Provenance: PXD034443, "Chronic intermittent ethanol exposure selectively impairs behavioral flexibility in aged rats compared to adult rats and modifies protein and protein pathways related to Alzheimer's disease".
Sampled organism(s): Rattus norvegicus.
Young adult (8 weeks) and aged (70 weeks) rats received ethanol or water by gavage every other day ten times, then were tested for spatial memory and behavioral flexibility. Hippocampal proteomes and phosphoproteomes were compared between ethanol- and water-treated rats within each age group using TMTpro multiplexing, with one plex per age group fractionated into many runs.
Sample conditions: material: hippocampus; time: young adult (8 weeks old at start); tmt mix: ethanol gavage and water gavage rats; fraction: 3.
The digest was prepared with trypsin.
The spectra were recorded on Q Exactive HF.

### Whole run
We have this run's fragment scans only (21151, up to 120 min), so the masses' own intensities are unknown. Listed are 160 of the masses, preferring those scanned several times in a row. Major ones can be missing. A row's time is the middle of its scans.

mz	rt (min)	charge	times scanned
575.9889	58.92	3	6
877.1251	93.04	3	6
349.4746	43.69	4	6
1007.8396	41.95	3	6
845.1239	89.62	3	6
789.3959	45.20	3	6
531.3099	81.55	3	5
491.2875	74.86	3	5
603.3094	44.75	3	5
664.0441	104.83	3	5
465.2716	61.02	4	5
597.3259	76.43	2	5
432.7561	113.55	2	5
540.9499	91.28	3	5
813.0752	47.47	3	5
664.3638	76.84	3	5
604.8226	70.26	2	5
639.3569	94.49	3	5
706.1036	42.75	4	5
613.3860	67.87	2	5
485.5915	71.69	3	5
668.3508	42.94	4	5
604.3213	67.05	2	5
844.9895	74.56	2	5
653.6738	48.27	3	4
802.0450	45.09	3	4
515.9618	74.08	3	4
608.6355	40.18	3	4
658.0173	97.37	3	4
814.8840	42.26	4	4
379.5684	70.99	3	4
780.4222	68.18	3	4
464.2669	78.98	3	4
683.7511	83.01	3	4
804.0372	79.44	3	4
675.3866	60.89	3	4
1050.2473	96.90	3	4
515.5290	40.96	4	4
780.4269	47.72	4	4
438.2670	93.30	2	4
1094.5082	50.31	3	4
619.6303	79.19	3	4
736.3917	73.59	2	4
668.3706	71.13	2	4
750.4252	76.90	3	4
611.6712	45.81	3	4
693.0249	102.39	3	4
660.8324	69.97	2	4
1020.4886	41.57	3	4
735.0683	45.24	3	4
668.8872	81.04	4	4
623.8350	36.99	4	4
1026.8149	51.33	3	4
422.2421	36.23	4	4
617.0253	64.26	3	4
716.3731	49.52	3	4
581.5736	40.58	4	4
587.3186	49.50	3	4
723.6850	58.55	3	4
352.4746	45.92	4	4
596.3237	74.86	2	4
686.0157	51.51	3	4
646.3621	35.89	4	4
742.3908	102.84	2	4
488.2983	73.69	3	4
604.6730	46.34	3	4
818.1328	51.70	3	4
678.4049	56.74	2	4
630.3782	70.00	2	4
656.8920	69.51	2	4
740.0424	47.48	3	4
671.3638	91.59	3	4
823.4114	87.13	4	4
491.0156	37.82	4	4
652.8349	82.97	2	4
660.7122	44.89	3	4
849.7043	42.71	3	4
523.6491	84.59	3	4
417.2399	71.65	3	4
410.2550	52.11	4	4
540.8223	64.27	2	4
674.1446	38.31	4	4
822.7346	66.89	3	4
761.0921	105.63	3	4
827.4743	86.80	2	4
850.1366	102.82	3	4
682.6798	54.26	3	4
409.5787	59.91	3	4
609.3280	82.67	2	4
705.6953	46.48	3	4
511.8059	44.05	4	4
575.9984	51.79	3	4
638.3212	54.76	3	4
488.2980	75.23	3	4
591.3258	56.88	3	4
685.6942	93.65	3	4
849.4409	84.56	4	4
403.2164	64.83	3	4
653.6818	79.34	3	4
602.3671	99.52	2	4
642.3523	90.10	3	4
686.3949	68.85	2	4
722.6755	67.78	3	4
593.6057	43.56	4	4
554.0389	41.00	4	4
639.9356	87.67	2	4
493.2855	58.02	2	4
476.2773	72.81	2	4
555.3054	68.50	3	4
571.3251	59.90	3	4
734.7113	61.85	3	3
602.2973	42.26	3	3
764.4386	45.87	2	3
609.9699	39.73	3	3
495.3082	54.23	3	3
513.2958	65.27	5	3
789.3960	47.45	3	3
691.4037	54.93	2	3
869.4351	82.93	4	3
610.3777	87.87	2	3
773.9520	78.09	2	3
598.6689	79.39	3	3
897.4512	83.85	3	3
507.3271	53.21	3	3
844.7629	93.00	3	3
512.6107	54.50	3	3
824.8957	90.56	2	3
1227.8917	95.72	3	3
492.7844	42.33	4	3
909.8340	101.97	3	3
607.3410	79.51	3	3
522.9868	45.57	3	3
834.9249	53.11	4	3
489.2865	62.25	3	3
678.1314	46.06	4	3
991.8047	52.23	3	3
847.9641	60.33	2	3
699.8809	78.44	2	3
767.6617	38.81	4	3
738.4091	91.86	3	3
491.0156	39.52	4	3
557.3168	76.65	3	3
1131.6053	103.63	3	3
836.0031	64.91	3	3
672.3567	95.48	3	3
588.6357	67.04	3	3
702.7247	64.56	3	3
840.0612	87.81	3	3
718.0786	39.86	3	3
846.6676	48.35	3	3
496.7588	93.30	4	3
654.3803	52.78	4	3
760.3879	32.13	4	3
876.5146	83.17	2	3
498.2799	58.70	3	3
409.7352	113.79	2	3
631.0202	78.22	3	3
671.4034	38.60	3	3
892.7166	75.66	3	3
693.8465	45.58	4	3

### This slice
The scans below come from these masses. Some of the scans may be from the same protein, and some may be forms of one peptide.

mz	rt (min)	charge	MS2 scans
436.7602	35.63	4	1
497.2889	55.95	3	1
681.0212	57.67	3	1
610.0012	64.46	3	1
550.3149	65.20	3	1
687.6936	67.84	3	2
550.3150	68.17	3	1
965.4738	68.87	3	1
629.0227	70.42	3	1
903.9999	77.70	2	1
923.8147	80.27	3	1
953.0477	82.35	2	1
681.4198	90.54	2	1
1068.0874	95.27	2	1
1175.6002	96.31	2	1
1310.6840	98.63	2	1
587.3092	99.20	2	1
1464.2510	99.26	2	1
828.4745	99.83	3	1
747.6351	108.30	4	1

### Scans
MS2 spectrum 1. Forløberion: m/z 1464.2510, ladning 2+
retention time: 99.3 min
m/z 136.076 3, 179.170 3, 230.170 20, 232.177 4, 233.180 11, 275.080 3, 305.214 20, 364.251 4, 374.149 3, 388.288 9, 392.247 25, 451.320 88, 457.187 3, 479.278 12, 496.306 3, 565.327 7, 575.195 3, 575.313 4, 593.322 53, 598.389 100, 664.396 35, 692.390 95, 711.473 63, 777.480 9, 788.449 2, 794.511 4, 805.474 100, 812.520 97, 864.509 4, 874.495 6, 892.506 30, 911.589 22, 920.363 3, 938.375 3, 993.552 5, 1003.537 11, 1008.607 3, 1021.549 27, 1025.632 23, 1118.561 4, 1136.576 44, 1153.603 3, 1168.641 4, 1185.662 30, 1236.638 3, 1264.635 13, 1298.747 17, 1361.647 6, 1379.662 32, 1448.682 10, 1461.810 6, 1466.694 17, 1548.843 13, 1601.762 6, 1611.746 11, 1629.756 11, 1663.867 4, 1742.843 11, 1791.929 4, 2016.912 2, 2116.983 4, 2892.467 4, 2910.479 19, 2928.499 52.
Assignment: (tmtpro)-SSNVLSEDQDSYLC(cam)NVTLFK(tmtpro)
Probability: 0.99
Other possibilities: none
From: V-type proton ATPase subunit C 1 (Atp6v1c1, Q5FVI6)
Peak annotations:
  451.32 y1
  598.39 y2
  711.47 y3
  812.52 y4
  911.59 y5
  1025.63 y6
  1185.66 y7
  1298.75 y8
  1461.81 y9
  1548.84 y10
  1663.87 y11
  1791.93 y12
  1118.56 y16^2+
  392.25 b1
  479.28 b2
  593.32 b3
  692.39 b4
  805.47 b5
  892.51 b6
  1021.55 b7
  1136.58 b8
  1264.64 b9
  1379.66 b10
  1466.69 b11
  1629.76 b12
  1742.84 b13
  2016.91 b15
  794.51 y4-H2O
  1008.61 y6-NH3
  1168.64 y7-NH3
  575.31 b3-H2O
  788.45 b5-NH3
  874.50 b6-H2O
  1003.54 b7-H2O
  1361.65 b10-H2O
  1448.68 b11-H2O
  1611.75 b12-H2O
  364.25 a1
  565.33 a3
  664.40 a4
  777.48 a5
  864.51 a6
  993.55 a7
  1236.64 a9
  1601.76 a12
  275.08 int. C(cam)N
  374.15 int. C(cam)NV
  136.08 Imm-Y
  305.21 intact tag

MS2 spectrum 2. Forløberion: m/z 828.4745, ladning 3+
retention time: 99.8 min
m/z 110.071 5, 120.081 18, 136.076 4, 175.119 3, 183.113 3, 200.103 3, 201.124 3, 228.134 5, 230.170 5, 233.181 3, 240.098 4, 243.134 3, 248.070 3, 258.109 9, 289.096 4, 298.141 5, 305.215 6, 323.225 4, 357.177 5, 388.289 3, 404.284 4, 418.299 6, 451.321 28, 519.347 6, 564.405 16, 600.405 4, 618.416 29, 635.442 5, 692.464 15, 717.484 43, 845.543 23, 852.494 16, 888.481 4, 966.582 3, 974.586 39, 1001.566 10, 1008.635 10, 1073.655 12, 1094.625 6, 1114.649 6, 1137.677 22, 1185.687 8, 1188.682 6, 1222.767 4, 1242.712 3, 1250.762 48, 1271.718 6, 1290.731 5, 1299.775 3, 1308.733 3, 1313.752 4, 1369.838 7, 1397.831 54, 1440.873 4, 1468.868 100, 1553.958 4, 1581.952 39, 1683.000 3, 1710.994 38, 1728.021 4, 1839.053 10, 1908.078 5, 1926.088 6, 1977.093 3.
Assignment: not identified

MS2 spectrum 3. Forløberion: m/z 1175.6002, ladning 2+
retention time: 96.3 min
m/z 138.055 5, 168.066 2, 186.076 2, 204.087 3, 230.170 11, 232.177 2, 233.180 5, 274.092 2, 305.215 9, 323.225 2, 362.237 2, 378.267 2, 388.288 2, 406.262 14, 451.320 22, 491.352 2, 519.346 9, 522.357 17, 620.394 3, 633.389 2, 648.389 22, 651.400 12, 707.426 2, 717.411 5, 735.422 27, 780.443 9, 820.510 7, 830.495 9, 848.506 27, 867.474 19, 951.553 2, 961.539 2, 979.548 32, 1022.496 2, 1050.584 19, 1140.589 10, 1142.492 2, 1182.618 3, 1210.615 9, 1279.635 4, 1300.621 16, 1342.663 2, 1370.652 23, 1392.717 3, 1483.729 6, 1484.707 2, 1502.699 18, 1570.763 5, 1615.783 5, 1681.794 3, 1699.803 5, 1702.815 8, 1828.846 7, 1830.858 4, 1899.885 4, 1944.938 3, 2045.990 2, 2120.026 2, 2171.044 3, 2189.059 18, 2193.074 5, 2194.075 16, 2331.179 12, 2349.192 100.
Assignment: (tmtpro)-TLESIMAC(cam)C(cam)LSEEAK(tmtpro)
Probability: 0.99
Other possibilities: none
From: Guanine nucleotide-binding protein G(q) subunit alpha (Gnaq, P82471)
Peak annotations:
  451.32 y1
  522.36 y2
  651.40 y3
  780.44 y4
  867.47 y5
  1140.59 y7
  1300.62 y8
  1502.70 y10
  1615.78 y11
  1702.82 y12
  1944.94 y14
  406.26 b1
  519.35 b2
  648.39 b3
  735.42 b4
  848.51 b5
  979.55 b6
  1050.58 b7
  1210.62 b8
  1370.65 b9
  1483.73 b10
  1570.76 b11
  1699.80 b12
  1828.85 b13
  1899.89 b14
  633.39 y3-H2O
  717.41 b4-H2O
  830.50 b5-H2O
  961.54 b6-H2O
  1681.79 b12-H2O
  378.27 a1
  491.35 a2
  620.39 a3
  707.43 a4
  820.51 a5
  951.55 a6
  1182.62 a8
  305.22 intact tag

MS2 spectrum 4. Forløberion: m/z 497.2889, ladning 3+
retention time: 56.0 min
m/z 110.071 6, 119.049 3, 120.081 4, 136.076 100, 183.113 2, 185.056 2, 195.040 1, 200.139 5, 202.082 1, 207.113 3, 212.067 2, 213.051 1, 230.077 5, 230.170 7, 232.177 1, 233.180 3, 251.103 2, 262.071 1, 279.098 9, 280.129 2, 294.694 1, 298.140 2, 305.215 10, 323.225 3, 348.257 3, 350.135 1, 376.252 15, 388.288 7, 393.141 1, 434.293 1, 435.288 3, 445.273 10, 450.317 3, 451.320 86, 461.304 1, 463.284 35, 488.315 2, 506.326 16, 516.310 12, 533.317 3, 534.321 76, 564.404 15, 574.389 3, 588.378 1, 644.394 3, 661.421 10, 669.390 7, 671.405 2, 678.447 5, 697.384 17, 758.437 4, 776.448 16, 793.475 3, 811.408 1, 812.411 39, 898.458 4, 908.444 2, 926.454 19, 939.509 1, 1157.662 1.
Assignment: (tmtpro)-ASAYN(deam)NLK(tmtpro)
Probability: 0.99
Other possibilities: none
From: V-type proton ATPase subunit C 1 (Atp6v1c1, Q5FVI6)
Peak annotations:
  451.32 y1
  564.40 y2
  678.45 y3
  793.48 y4
  376.25 b1
  463.28 b2
  534.32 b3
  697.38 b4
  812.41 b5
  926.45 b6
  434.29 y1-NH3
  661.42 y3-NH3
  776.45 y4-NH3
  939.51 y5-NH3
  445.27 b2-H2O
  516.31 b3-H2O
  908.44 b6-H2O
  348.26 a1
  435.29 a2
  506.33 a3
  669.39 a4
  898.46 a6
  202.08 int. N(deam)N-CO
  230.08 int. N(deam)N
  251.10 int. YN(deam)-CO
  279.10 int. YN(deam)
  350.14 int. AYN(deam)
  393.14 int. YN(deam)N
  136.08 Imm-Y
  305.22 intact tag

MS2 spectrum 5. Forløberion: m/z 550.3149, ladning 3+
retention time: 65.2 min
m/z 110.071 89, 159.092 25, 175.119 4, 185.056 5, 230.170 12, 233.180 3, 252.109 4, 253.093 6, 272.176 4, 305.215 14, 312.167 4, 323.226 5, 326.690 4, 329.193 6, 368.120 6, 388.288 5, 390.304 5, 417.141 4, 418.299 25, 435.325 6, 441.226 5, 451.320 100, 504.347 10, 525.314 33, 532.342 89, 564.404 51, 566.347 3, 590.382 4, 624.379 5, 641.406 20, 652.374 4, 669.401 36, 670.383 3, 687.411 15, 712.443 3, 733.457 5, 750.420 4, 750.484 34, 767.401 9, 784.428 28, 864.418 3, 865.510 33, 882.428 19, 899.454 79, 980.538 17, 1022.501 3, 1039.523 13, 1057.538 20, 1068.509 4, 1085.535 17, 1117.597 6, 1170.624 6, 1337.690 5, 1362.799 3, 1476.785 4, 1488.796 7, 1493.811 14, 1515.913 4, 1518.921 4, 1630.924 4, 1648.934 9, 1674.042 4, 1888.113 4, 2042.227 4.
Assignment: (tmtpro)-LNHN(deam)DWIK(tmtpro)
Probability: 0.99
Other possibilities: none
From: V-type proton ATPase subunit C 1 (Atp6v1c1, Q5FVI6)
Peak annotations:
  451.32 y1
  564.40 y2
  750.48 y3
  865.51 y4
  980.54 y5
  1117.60 y6
  418.30 b1
  532.34 b2
  669.40 b3
  784.43 b4
  899.45 b5
  1085.54 b6
  733.46 y3-NH3
  652.37 b3-NH3
  326.69 b3-NH3^2+
  767.40 b4-NH3
  882.43 b5-NH3
  441.23 b5-H2O^2+
  1068.51 b6-NH3
  390.30 a1
  504.35 a2
  641.41 a3
  1057.54 a6
  1648.93 p
  252.11 int. NH
  253.09 int. HN(deam)
  368.12 int. HN(deam)D
  417.14 int. N(deam)DW
  110.07 Imm-H
  159.09 Imm-W
  305.22 intact tag

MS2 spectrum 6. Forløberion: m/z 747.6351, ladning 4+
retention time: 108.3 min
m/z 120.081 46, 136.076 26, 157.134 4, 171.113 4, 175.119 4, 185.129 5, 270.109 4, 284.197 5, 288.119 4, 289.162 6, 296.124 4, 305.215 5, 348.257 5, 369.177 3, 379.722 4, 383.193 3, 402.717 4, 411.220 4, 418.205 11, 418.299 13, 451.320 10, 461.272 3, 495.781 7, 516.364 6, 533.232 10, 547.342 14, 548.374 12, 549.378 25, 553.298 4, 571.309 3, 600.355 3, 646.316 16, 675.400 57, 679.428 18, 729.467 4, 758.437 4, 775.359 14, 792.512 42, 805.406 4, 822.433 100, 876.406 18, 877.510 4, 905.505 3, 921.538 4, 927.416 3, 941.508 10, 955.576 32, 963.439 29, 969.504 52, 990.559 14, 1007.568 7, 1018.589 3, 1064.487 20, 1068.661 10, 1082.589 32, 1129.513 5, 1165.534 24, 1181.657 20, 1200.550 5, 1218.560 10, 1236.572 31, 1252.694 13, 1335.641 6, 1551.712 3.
Assignment: (tmtpro)-LEQM(ox)FLVALADTVATTSTELDENR
Probability: 0.99
Other possibilities: none
From: Dmx-like 2 (Dmxl2, F1M3W5)
Peak annotations:
  175.12 y1
  289.16 y2
  418.21 y3
  533.23 y4
  646.32 y5
  775.36 y6
  876.41 y7
  963.44 y8
  1064.49 y9
  1165.53 y10
  1236.57 y11
  1335.64 y12
  1551.71 y14
  418.30 b1
  547.34 b2
  675.40 b3
  822.43 b4
  969.50 b5
  1082.59 b6
  1181.66 b7
  1252.69 b8
  1218.56 y11-H2O
  758.44 b4-CH4SO
  805.41 b4-NH3
  905.51 b5-CH4SO
  1018.59 b6-CH4SO
  941.51 a5
  157.13 int. AL-CO
  171.11 int. VA
  185.13 int. AL
  270.11 int. ADT-H2O
  284.20 int. LVA
  288.12 int. ADT
  120.08 Imm-F
  305.22 intact tag

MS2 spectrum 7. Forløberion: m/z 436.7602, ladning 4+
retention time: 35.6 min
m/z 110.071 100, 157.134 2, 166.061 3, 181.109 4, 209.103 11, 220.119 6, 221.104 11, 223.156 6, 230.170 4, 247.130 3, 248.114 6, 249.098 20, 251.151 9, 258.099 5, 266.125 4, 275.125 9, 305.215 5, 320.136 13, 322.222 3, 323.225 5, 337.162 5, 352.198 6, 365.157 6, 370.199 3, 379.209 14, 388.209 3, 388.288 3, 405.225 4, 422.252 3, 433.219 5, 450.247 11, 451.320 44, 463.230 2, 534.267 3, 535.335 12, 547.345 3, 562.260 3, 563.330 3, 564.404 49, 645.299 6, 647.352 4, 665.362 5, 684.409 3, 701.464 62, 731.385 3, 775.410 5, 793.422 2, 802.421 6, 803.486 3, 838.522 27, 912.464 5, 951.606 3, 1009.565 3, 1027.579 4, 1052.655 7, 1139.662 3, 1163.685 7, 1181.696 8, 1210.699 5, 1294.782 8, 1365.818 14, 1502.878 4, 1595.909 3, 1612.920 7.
Assignment: IQHALETIHHLK(tmtpro)
Probability: 0.99
Other possibilities: none
From: Dmx-like 2 (Dmxl2, F1M3W5)
Peak annotations:
  451.32 y1
  564.40 y2
  701.46 y3
  838.52 y4
  951.61 y5
  1052.66 y6
  1181.70 y7
  1294.78 y8
  1365.82 y9
  1502.88 y10
  379.21 b3
  450.25 b4
  563.33 b5
  793.42 b7
  647.35 b11^2+
  1163.69 y7-H2O
  1612.92 y11-H2O
  433.22 b4-NH3
  775.41 b7-H2O
  388.21 b7-H2O^2+
  422.25 a4
  535.34 a5
  181.11 int. HA-CO
  209.10 int. HA
  223.16 int. IH-CO
  247.13 int. HH-CO
  251.15 int. IH
  266.13 int. QH
  275.13 int. HH
  337.16 int. QHA
  352.20 int. TIH
  110.07 Imm-H
  305.22 intact tag

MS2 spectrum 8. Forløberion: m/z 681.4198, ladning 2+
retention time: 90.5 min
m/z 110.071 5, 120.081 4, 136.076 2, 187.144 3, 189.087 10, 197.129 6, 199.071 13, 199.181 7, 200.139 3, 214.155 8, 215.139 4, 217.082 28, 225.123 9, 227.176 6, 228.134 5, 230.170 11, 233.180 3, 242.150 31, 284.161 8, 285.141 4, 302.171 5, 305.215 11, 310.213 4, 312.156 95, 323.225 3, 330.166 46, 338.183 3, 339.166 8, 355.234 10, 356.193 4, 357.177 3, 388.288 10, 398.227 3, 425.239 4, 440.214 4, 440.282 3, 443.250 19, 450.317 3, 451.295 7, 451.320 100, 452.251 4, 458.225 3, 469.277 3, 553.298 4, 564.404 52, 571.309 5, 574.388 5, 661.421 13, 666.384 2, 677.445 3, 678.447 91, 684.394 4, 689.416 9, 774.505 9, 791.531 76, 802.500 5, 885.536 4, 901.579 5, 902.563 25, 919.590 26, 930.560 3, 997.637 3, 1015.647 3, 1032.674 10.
Assignment: DTILQLNLK(tmtpro)
Probability: 0.99
Other possibilities: none
From: Guanine nucleotide-binding protein G(q) subunit alpha (Gnaq, P82471) (or a close relative)
Peak annotations:
  451.32 y1
  564.40 y2
  678.45 y3
  791.53 y4
  919.59 y5
  1032.67 y6
  217.08 b2
  330.17 b3
  443.25 b4
  571.31 b5
  684.39 b6
  661.42 y3-NH3
  774.51 y4-NH3
  902.56 y5-NH3
  1015.65 y6-NH3
  199.07 b2-H2O
  312.16 b3-H2O
  425.24 b4-H2O
  553.30 b5-H2O
  666.38 b6-H2O
  189.09 a2
  302.17 a3
  187.14 int. TI-CO
  197.13 int. TI-H2O
  199.18 int. IL-CO
  200.14 int. LN-CO
  214.16 int. LQ-CO
  215.14 int. TI
  227.18 int. IL
  228.13 int. LN
  242.15 int. LQ
  355.23 int. ILQ
  356.19 int. QLN
  469.28 int. LQLN
  305.22 intact tag

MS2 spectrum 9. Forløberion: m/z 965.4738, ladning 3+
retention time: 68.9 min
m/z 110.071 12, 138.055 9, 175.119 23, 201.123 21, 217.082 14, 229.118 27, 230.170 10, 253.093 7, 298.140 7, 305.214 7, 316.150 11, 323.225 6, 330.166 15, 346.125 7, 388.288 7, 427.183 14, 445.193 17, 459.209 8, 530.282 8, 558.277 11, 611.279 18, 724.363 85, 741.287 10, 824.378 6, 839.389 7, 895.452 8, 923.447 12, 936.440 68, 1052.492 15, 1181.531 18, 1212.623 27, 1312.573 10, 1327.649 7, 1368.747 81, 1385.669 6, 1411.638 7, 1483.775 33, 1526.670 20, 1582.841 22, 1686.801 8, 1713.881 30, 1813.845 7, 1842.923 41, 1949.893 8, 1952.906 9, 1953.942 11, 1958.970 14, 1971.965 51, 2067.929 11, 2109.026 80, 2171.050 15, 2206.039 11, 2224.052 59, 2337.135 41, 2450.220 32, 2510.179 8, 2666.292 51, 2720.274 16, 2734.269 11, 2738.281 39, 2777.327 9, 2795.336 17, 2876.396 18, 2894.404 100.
Assignment: VESELLDHEEMVDK(tmtpro)PDIGSYER
Probability: 0.99
Other possibilities: none
From: Dmx-like 2 (Dmxl2, F1M3W5)
Peak annotations:
  175.12 y1
  611.28 y5
  724.36 y6
  839.39 y7
  936.44 y8
  1368.75 y9
  1483.78 y10
  1582.84 y11
  1713.88 y12
  1842.92 y13
  1971.97 y14
  2109.03 y15
  2224.05 y16
  2337.14 y17
  2450.22 y18
  2666.29 y20
  2795.34 y21
  229.12 b2
  316.15 b3
  445.19 b4
  558.28 b5
  923.45 b8
  1052.49 b9
  1181.53 b10
  1312.57 b11
  1411.64 b12
  1526.67 b13
  1958.97 b14
  2171.05 b16
  2720.27 b21
  1953.94 y14-H2O
  2206.04 y16-H2O
  2777.33 y21-H2O
  298.14 b3-H2O
  427.18 b4-H2O
  201.12 a2
  530.28 a5
  895.45 a8
  2894.40 p
  217.08 int. ES
  253.09 int. DH
  330.17 int. SEL
  346.13 int. ESE
  459.21 int. ESEL
  110.07 Imm-H
  305.21 intact tag

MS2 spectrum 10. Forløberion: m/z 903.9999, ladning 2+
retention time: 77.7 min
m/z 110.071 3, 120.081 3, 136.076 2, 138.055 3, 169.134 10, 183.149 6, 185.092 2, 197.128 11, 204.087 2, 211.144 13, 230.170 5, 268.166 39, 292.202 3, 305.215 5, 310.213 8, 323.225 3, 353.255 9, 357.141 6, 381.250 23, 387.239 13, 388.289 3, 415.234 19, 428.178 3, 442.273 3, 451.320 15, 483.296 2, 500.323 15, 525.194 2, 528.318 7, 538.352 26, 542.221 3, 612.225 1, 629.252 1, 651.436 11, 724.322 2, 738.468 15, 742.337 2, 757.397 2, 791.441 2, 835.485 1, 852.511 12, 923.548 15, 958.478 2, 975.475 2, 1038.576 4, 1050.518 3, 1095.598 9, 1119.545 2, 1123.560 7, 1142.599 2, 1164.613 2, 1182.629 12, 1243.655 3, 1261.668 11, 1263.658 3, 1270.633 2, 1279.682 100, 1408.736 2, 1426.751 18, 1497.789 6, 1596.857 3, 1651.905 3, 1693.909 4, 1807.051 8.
Assignment: IPVAFPSGDANSLSK(tmtpro)
Probability: 0.99
Other possibilities: none
From: Dmx-like 2 (Dmxl2, F1M3W5)
Peak annotations:
  451.32 y1
  538.35 y2
  651.44 y3
  738.47 y4
  852.51 y5
  923.55 y6
  1038.58 y7
  1095.60 y8
  1182.63 y9
  1279.68 y10
  1426.75 y11
  1497.79 y12
  1596.86 y13
  1693.91 y14
  211.14 b2
  310.21 b3
  381.25 b4
  528.32 b5
  835.49 y5-NH3
  1164.61 y9-H2O
  1261.67 y10-H2O
  1408.74 y11-H2O
  292.20 b3-H2O
  183.15 a2
  353.26 a4
  500.32 a5
  169.13 int. PV-CO
  185.09 int. PS
  197.13 int. PV
  268.17 int. PVA
  357.14 int. PSGD
  415.23 int. PVAF
  428.18 int. PSGDA
  542.22 int. PSGDAN
  120.08 Imm-F
  305.22 intact tag

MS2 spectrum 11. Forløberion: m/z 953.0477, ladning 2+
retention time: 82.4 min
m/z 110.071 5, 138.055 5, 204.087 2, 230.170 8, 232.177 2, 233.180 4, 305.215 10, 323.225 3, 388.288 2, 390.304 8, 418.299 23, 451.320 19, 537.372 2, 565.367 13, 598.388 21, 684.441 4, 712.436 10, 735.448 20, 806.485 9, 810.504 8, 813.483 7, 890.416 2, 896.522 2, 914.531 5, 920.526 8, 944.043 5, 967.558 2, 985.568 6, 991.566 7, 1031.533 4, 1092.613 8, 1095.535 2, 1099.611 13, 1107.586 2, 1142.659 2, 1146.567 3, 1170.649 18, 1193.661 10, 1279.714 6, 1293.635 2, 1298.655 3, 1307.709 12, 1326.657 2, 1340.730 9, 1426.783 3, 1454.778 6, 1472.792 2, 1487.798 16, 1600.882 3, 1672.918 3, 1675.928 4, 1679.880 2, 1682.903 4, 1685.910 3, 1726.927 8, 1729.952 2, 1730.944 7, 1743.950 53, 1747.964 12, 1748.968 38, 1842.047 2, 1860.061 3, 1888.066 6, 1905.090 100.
Assignment: (tmtpro)-LFFTTANAHFK(tmtpro)
Probability: 0.99
Other possibilities: none
From: Dmx-like 2 (Dmxl2, F1M3W5)
Peak annotations:
  451.32 y1
  598.39 y2
  735.45 y3
  806.49 y4
  920.53 y5
  991.57 y6
  1092.61 y7
  1193.66 y8
  1340.73 y9
  1487.80 y10
  418.30 b1
  565.37 b2
  712.44 b3
  813.48 b4
  914.53 b5
  985.57 b6
  1099.61 b7
  1170.65 b8
  1307.71 b9
  1454.78 b10
  896.52 b5-H2O
  967.56 b6-H2O
  390.30 a1
  537.37 a2
  684.44 a3
  1142.66 a8
  1279.71 a9
  1426.78 a10
  944.04 p-H2O^2+
  1905.09 p
  110.07 Imm-H
  305.22 intact tag

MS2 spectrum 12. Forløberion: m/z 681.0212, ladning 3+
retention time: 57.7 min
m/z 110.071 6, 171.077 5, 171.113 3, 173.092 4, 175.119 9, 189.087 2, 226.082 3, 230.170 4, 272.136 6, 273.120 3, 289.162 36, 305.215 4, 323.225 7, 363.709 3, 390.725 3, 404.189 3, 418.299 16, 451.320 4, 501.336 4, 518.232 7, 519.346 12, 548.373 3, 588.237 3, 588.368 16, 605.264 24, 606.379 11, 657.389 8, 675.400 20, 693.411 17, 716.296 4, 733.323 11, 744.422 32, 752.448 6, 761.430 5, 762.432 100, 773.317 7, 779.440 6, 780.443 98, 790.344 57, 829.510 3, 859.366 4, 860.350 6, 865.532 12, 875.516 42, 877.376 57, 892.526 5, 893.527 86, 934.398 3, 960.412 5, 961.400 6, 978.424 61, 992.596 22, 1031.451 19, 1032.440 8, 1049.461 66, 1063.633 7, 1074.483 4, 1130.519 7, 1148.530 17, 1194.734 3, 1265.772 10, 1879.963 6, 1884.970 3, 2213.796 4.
Assignment: (tmtpro)-ITSSSLVATSGQSNDNR
Probability: 0.99
Other possibilities: none
From: Dmx-like 2 (Dmxl2, F1M3W5)
Peak annotations:
  175.12 y1
  289.16 y2
  404.19 y3
  518.23 y4
  605.26 y5
  733.32 y6
  790.34 y7
  877.38 y8
  978.42 y9
  1049.46 y10
  1148.53 y11
  418.30 b1
  519.35 b2
  606.38 b3
  693.41 b4
  780.44 b5
  893.53 b6
  992.60 b7
  1063.63 b8
  272.14 y2-NH3
  588.24 y5-NH3
  716.30 y6-NH3
  773.32 y7-NH3
  859.37 y8-H2O
  860.35 y8-NH3
  960.41 y9-H2O
  961.40 y9-NH3
  1031.45 y10-H2O
  1032.44 y10-NH3
  1130.52 y11-H2O
  501.34 b2-H2O
  588.37 b3-H2O
  675.40 b4-H2O
  762.43 b5-H2O
  875.52 b6-H2O
  752.45 a5
  865.53 a6
  171.08 int. TS-H2O
  171.11 int. VA
  173.09 int. AT
  189.09 int. TS
  273.12 int. SGQ
  305.22 intact tag

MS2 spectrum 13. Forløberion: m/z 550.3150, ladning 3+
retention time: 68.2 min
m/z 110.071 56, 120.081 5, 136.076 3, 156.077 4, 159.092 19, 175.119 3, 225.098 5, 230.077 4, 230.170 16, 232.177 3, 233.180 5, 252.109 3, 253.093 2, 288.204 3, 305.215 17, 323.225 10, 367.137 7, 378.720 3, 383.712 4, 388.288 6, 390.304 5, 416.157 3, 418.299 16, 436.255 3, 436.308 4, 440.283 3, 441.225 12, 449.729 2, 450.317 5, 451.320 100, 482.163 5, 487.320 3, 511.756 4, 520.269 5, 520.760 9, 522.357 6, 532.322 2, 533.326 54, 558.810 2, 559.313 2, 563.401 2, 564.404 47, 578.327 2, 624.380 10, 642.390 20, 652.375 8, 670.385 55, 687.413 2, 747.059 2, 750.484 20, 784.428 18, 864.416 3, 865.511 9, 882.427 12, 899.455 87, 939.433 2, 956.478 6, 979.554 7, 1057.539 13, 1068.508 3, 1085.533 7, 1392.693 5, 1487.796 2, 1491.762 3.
Same precursor as scan 5, but 3 min later. A modification may sit on another residue here, which would move the fragments between the two sites. Recurring here: scan 5's b1, b4, b5, b6, y1, y2, y3 and y4.
Assignment: (tmtpro)-LN(deam)HNDWIK(tmtpro)
Probability: 0.99
Other possibilities: none
From: V-type proton ATPase subunit C 1 (Atp6v1c1, Q5FVI6)
Peak annotations:
  451.32 y1
  564.40 y2
  750.48 y3
  865.51 y4
  979.55 y5
  558.81 y6^2+
  418.30 b1
  533.33 b2
  670.39 b3
  784.43 b4
  899.46 b5
  1085.53 b6
  652.38 b3-H2O
  383.71 b4-H2O^2+
  882.43 b5-NH3
  441.23 b5-H2O^2+
  1068.51 b6-NH3
  390.30 a1
  642.39 a3
  1057.54 a6
  225.10 int. N(deam)H-CO
  230.08 int. ND
  252.11 int. HN
  253.09 int. N(deam)H
  367.14 int. N(deam)HN
  416.16 int. NDW
  482.16 int. N(deam)HND
  110.07 Imm-H
  159.09 Imm-W
  305.22 intact tag
  559.31 y6^2+ isotope

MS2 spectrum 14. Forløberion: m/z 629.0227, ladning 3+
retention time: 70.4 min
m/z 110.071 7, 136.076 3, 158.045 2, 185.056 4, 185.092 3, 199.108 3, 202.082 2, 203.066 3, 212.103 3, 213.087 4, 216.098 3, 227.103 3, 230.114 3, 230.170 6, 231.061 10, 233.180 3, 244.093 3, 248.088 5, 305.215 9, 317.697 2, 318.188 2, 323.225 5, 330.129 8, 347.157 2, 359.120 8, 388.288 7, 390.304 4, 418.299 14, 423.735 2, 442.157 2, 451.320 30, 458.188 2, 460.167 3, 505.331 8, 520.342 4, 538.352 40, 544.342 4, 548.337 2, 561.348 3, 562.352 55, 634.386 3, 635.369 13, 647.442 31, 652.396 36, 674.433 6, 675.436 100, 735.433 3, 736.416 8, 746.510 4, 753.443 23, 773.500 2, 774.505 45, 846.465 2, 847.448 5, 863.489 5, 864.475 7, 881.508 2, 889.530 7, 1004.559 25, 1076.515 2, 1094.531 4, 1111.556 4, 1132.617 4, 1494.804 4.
Assignment: (tmtpro)-LSGIVN(deam)DQTNSK(tmtpro)
Probability: 0.99
Other possibilities: none
From: Dmx-like 2 (Dmxl2, F1M3W5)
Peak annotations:
  451.32 y1
  538.35 y2
  652.40 y3
  753.44 y4
  881.51 y5
  1111.56 y7
  418.30 b1
  505.33 b2
  562.35 b3
  675.44 b4
  774.51 b5
  889.53 b6
  1004.56 b7
  1132.62 b8
  520.34 y2-H2O
  634.39 y3-H2O
  635.37 y3-NH3
  317.70 y3-H2O^2+
  318.19 y3-NH3^2+
  735.43 y4-H2O
  736.42 y4-NH3
  863.49 y5-H2O
  864.48 y5-NH3
  1094.53 y7-NH3
  544.34 b3-H2O
  390.30 a1
  647.44 a4
  746.51 a5
  202.08 int. NS
  203.07 int. N(deam)D-CO
  212.10 int. QT-H2O
  216.10 int. TN
  230.11 int. QT
  231.06 int. N(deam)D
  244.09 int. DQ
  330.13 int. VN(deam)D
  359.12 int. N(deam)DQ
  458.19 int. VN(deam)DQ
  460.17 int. N(deam)DQT
  305.22 intact tag

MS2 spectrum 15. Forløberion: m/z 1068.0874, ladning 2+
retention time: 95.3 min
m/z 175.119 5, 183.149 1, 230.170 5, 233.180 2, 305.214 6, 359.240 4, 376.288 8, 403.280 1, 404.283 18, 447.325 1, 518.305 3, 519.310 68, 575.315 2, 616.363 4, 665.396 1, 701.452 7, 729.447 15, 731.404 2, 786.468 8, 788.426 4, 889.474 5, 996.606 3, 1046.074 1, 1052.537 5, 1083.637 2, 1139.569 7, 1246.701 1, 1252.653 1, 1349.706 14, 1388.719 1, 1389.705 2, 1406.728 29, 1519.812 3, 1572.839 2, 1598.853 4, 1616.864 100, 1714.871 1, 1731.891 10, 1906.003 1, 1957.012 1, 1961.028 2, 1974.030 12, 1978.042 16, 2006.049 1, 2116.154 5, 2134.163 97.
Assignment: (tmtpro)-VDPIGPLSYTGGVSELAR
Probability: 0.99
Other possibilities: none
From: Dmx-like 2 (Dmxl2, F1M3W5)
Peak annotations:
  175.12 y1
  359.24 y3
  575.32 y5
  731.40 y7
  788.43 y8
  889.47 y9
  1052.54 y10
  1139.57 y11
  1252.65 y12
  1349.71 y13
  1406.73 y14
  1519.81 y15
  1616.86 y16
  1731.89 y17
  404.28 b1
  519.31 b2
  616.36 b3
  729.45 b4
  786.47 b5
  996.61 b7
  1083.64 b8
  1246.70 b9
  1388.72 y14-H2O
  1389.71 y14-NH3
  1598.85 y16-H2O
  1714.87 y17-NH3
  376.29 a1
  701.45 a4
  305.21 intact tag

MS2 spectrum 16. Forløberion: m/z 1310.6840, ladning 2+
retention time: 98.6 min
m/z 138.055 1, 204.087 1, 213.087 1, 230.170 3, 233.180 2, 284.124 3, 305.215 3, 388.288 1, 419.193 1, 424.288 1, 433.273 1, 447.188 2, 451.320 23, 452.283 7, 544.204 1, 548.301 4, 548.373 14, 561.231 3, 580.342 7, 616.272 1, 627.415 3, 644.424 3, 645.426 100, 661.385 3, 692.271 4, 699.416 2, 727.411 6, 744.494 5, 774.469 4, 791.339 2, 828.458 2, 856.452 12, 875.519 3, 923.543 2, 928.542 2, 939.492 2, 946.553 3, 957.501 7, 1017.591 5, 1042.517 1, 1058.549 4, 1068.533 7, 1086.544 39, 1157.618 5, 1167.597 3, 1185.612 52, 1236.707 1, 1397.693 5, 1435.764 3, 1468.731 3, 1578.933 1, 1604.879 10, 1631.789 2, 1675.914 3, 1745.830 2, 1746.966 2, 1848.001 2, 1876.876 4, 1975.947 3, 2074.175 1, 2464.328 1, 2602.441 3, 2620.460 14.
Assignment: (tmtpro)-FQFETEVPDAYNMVPPK(tmtpro)
Probability: 0.99
Other possibilities: none
From: NEDD8-conjugating enzyme UBE2F (Ube2f, Q5U203)
Peak annotations:
  451.32 y1
  548.37 y2
  645.43 y3
  744.49 y4
  1435.76 y10
  452.28 b1
  580.34 b2
  727.41 b3
  856.45 b4
  957.50 b5
  1086.54 b6
  1185.61 b7
  1397.69 b9
  1468.73 b10
  1631.79 b11
  1745.83 b12
  1876.88 b13
  1975.95 b14
  627.42 y3-H2O
  939.49 b5-H2O
  1068.53 b6-H2O
  1167.60 b7-H2O
  424.29 a1
  699.42 a3
  828.46 a4
  1058.55 a6
  1157.62 a7
  213.09 int. PD
  284.12 int. PDA
  447.19 int. PDAY
  561.23 int. PDAYN
  692.27 int. PDAYNM
  305.22 intact tag

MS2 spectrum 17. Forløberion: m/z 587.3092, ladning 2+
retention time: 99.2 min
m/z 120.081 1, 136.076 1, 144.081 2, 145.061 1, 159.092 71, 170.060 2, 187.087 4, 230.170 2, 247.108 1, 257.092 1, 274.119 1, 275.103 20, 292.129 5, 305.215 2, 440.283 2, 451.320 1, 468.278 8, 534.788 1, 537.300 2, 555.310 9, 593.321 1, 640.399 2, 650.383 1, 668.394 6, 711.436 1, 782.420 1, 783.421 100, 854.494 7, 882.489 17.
Assignment: (tmtpro)-YSLDVWS
Probability: 0.98
Other possibilities: none
From: NADPH--cytochrome P450 reductase (Por, P00388)
Peak annotations:
  292.13 y2
  468.28 b1
  555.31 b2
  668.39 b3
  783.42 b4
  882.49 b5
  274.12 y2-H2O
  537.30 b2-H2O
  650.38 b3-H2O
  440.28 a1
  640.40 a3
  854.49 a5
  136.08 Imm-Y
  159.09 Imm-W
  305.22 intact tag

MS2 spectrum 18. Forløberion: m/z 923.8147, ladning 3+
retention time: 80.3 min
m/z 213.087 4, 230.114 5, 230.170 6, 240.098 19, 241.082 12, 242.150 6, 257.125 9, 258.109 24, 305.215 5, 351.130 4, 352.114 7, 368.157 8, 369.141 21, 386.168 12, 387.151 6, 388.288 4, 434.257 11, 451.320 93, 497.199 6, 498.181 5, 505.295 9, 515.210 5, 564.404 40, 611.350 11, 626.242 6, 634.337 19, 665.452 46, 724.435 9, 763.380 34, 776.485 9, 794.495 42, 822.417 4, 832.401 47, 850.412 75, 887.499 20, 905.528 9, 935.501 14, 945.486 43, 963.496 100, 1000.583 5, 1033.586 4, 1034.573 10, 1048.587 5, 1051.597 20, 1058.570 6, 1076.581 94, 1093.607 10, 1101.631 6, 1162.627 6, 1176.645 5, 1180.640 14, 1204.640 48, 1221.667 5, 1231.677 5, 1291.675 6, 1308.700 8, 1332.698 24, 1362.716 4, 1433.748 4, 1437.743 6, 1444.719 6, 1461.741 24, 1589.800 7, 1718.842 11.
Assignment: (tmtpro)-EAEESLLQQEQEQEETLK(tmtpro)
Probability: 0.99
Other possibilities: none
From: GRIP1-associated protein 1 (Gripap1, Q9JHZ4)
Peak annotations:
  451.32 y1
  564.40 y2
  665.45 y3
  794.50 y4
  1051.60 y6
  1180.64 y7
  1308.70 y8
  1437.74 y9
  434.26 b1
  505.30 b2
  634.34 b3
  763.38 b4
  850.41 b5
  963.50 b6
  1076.58 b7
  1204.64 b8
  1332.70 b9
  1461.74 b10
  1589.80 b11
  1718.84 b12
  776.49 y4-H2O
  905.53 y5-H2O
  1033.59 y6-H2O
  1034.57 y6-NH3
  1162.63 y7-H2O
  1291.68 y8-NH3
  832.40 b5-H2O
  945.49 b6-H2O
  1058.57 b7-H2O
  1444.72 b10-NH3
  822.42 a5
  935.50 a6
  1048.59 a7
  1176.65 a8
  1433.75 a10
  230.11 int. QE-CO
  240.10 int. QE-H2O
  242.15 int. LQ
  257.13 int. QQ
  258.11 int. QE
  368.16 int. QQE-H2O
  369.14 int. EQE-H2O
  386.17 int. QQE
  387.15 int. EQE
  515.21 int. QEQE
  305.22 intact tag

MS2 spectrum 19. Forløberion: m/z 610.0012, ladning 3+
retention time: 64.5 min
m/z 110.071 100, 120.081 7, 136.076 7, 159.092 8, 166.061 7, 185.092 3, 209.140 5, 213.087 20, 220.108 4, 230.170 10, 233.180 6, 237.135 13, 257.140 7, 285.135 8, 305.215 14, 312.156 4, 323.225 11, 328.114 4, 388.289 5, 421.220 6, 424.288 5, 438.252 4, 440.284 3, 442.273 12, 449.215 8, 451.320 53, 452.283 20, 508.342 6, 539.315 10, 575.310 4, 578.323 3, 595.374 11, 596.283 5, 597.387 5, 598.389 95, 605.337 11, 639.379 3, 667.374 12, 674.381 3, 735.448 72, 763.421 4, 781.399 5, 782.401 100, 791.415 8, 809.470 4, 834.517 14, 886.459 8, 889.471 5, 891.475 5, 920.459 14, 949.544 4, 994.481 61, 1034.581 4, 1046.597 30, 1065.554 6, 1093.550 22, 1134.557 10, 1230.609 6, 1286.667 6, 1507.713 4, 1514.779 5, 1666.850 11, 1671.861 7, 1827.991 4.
Assignment: (tmtpro)-HYWEVDVSGK(tmtpro)
Probability: 0.99
Other possibilities: none
From: Similar to 9230105E10Rik protein (Trim5, F7FKX1)
Peak annotations:
  451.32 y1
  508.34 y2
  595.37 y3
  809.47 y5
  442.27 b1
  605.34 b2
  791.42 b3
  920.46 b4
  1134.56 b6
  763.42 a3
  1827.99 p
  110.07 Imm-H
  136.08 Imm-Y
  159.09 Imm-W
  305.22 intact tag

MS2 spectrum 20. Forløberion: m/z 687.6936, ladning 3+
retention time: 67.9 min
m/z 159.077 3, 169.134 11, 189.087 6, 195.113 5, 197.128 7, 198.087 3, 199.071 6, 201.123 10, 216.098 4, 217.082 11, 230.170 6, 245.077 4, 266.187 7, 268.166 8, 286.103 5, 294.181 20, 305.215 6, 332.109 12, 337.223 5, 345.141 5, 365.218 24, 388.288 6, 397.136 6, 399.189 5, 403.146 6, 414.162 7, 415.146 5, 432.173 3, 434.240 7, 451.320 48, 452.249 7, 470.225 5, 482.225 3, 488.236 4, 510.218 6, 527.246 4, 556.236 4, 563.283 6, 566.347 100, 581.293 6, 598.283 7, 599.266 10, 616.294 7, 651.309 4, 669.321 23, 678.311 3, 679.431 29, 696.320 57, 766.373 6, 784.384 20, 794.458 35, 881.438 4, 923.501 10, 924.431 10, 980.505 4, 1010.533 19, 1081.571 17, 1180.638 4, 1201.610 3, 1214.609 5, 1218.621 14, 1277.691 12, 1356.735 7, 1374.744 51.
Assignment: QSESIAAPPVASEDIDK(tmtpro)
Probability: 0.99
Other possibilities: none
From: Dmx-like 2 (Dmxl2, F1M3W5)
Peak annotations:
  451.32 y1
  566.35 y2
  679.43 y3
  794.46 y4
  923.50 y5
  1010.53 y6
  1081.57 y7
  1180.64 y8
  1277.69 y9
  1374.74 y10
  216.10 b2
  345.14 b3
  432.17 b4
  616.29 b6
  784.38 b8
  881.44 b9
  980.51 b10
  1356.74 y10-H2O
  198.09 b2-H2O
  199.07 b2-NH3
  414.16 b4-H2O
  415.15 b4-NH3
  527.25 b5-H2O
  598.28 b6-H2O
  599.27 b6-NH3
  669.32 b7-H2O
  766.37 b8-H2O
  159.08 int. AS
  169.13 int. PV-CO
  189.09 int. SE-CO
  195.11 int. PP
  197.13 int. PV
  201.12 int. SI
  217.08 int. SE
  245.08 int. ED
  268.17 int. PVA
  294.18 int. PPV
  332.11 int. SED
  365.22 int. APPV
  403.15 int. ASED
  452.25 int. PPVAS
  581.29 int. PPVASE
  305.22 intact tag

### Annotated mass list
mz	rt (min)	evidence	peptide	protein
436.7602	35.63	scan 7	IQHALETIHHLK(tmtpro)	Dmxl2
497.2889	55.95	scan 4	(tmtpro)-ASAYN(deam)NLK(tmtpro)	Atp6v1c1
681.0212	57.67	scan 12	(tmtpro)-ITSSSLVATSGQSNDNR	Dmxl2
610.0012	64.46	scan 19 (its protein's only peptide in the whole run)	(tmtpro)-HYWEVDVSGK(tmtpro)	Trim5 (rests on one peptide)
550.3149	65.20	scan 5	(tmtpro)-LNHN(deam)DWIK(tmtpro)	Atp6v1c1
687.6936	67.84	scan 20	QSESIAAPPVASEDIDK(tmtpro)	Dmxl2
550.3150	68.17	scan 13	(tmtpro)-LN(deam)HNDWIK(tmtpro)	Atp6v1c1
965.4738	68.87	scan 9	VESELLDHEEMVDK(tmtpro)PDIGSYER	Dmxl2
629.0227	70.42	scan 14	(tmtpro)-LSGIVN(deam)DQTNSK(tmtpro)	Dmxl2
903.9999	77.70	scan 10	IPVAFPSGDANSLSK(tmtpro)	Dmxl2
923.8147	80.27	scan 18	(tmtpro)-EAEESLLQQEQEQEETLK(tmtpro)	Gripap1
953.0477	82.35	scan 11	(tmtpro)-LFFTTANAHFK(tmtpro)	Dmxl2
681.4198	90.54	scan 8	DTILQLNLK(tmtpro)	Gnaq (or a close relative)
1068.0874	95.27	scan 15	(tmtpro)-VDPIGPLSYTGGVSELAR	Dmxl2
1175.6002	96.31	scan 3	(tmtpro)-TLESIMAC(cam)C(cam)LSEEAK(tmtpro)	Gnaq
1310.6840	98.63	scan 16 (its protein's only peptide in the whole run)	(tmtpro)-FQFETEVPDAYNMVPPK(tmtpro)	Ube2f (rests on one peptide)
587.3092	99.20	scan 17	(tmtpro)-YSLDVWS	Por
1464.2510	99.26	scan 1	(tmtpro)-SSNVLSEDQDSYLC(cam)NVTLFK(tmtpro)	Atp6v1c1
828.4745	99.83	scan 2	not assigned	-
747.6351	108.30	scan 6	(tmtpro)-LEQM(ox)FLVALADTVATTSTELDENR	Dmxl2

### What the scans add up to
- Scans 1, 4, 5 and 13: 3 peptides of V-type proton ATPase subunit C 1 (Atp6v1c1, Q5FVI6). These scans cover residues 140-147, 192-199 and 212-231 of its 382 residues.
- Scans 3 and 8: 2 peptides of Guanine nucleotide-binding protein G(q) subunit alpha (Gnaq, P82471). These scans cover residues 2-16 and 346-354 of its 359 residues. 1 of the peptides could also come from a close relative.
- Scans 6, 7, 9, 10, 11, 12, 14, 15 and 20: 9 peptides of Dmx-like 2 (Dmxl2, F1M3W5). These scans cover residues 305-316, 546-560, 730-747, 1199-1210, 1530-1553, 1885-1895, 2102-2123, 2396-2412 and 2881-2897 of its 3056 residues.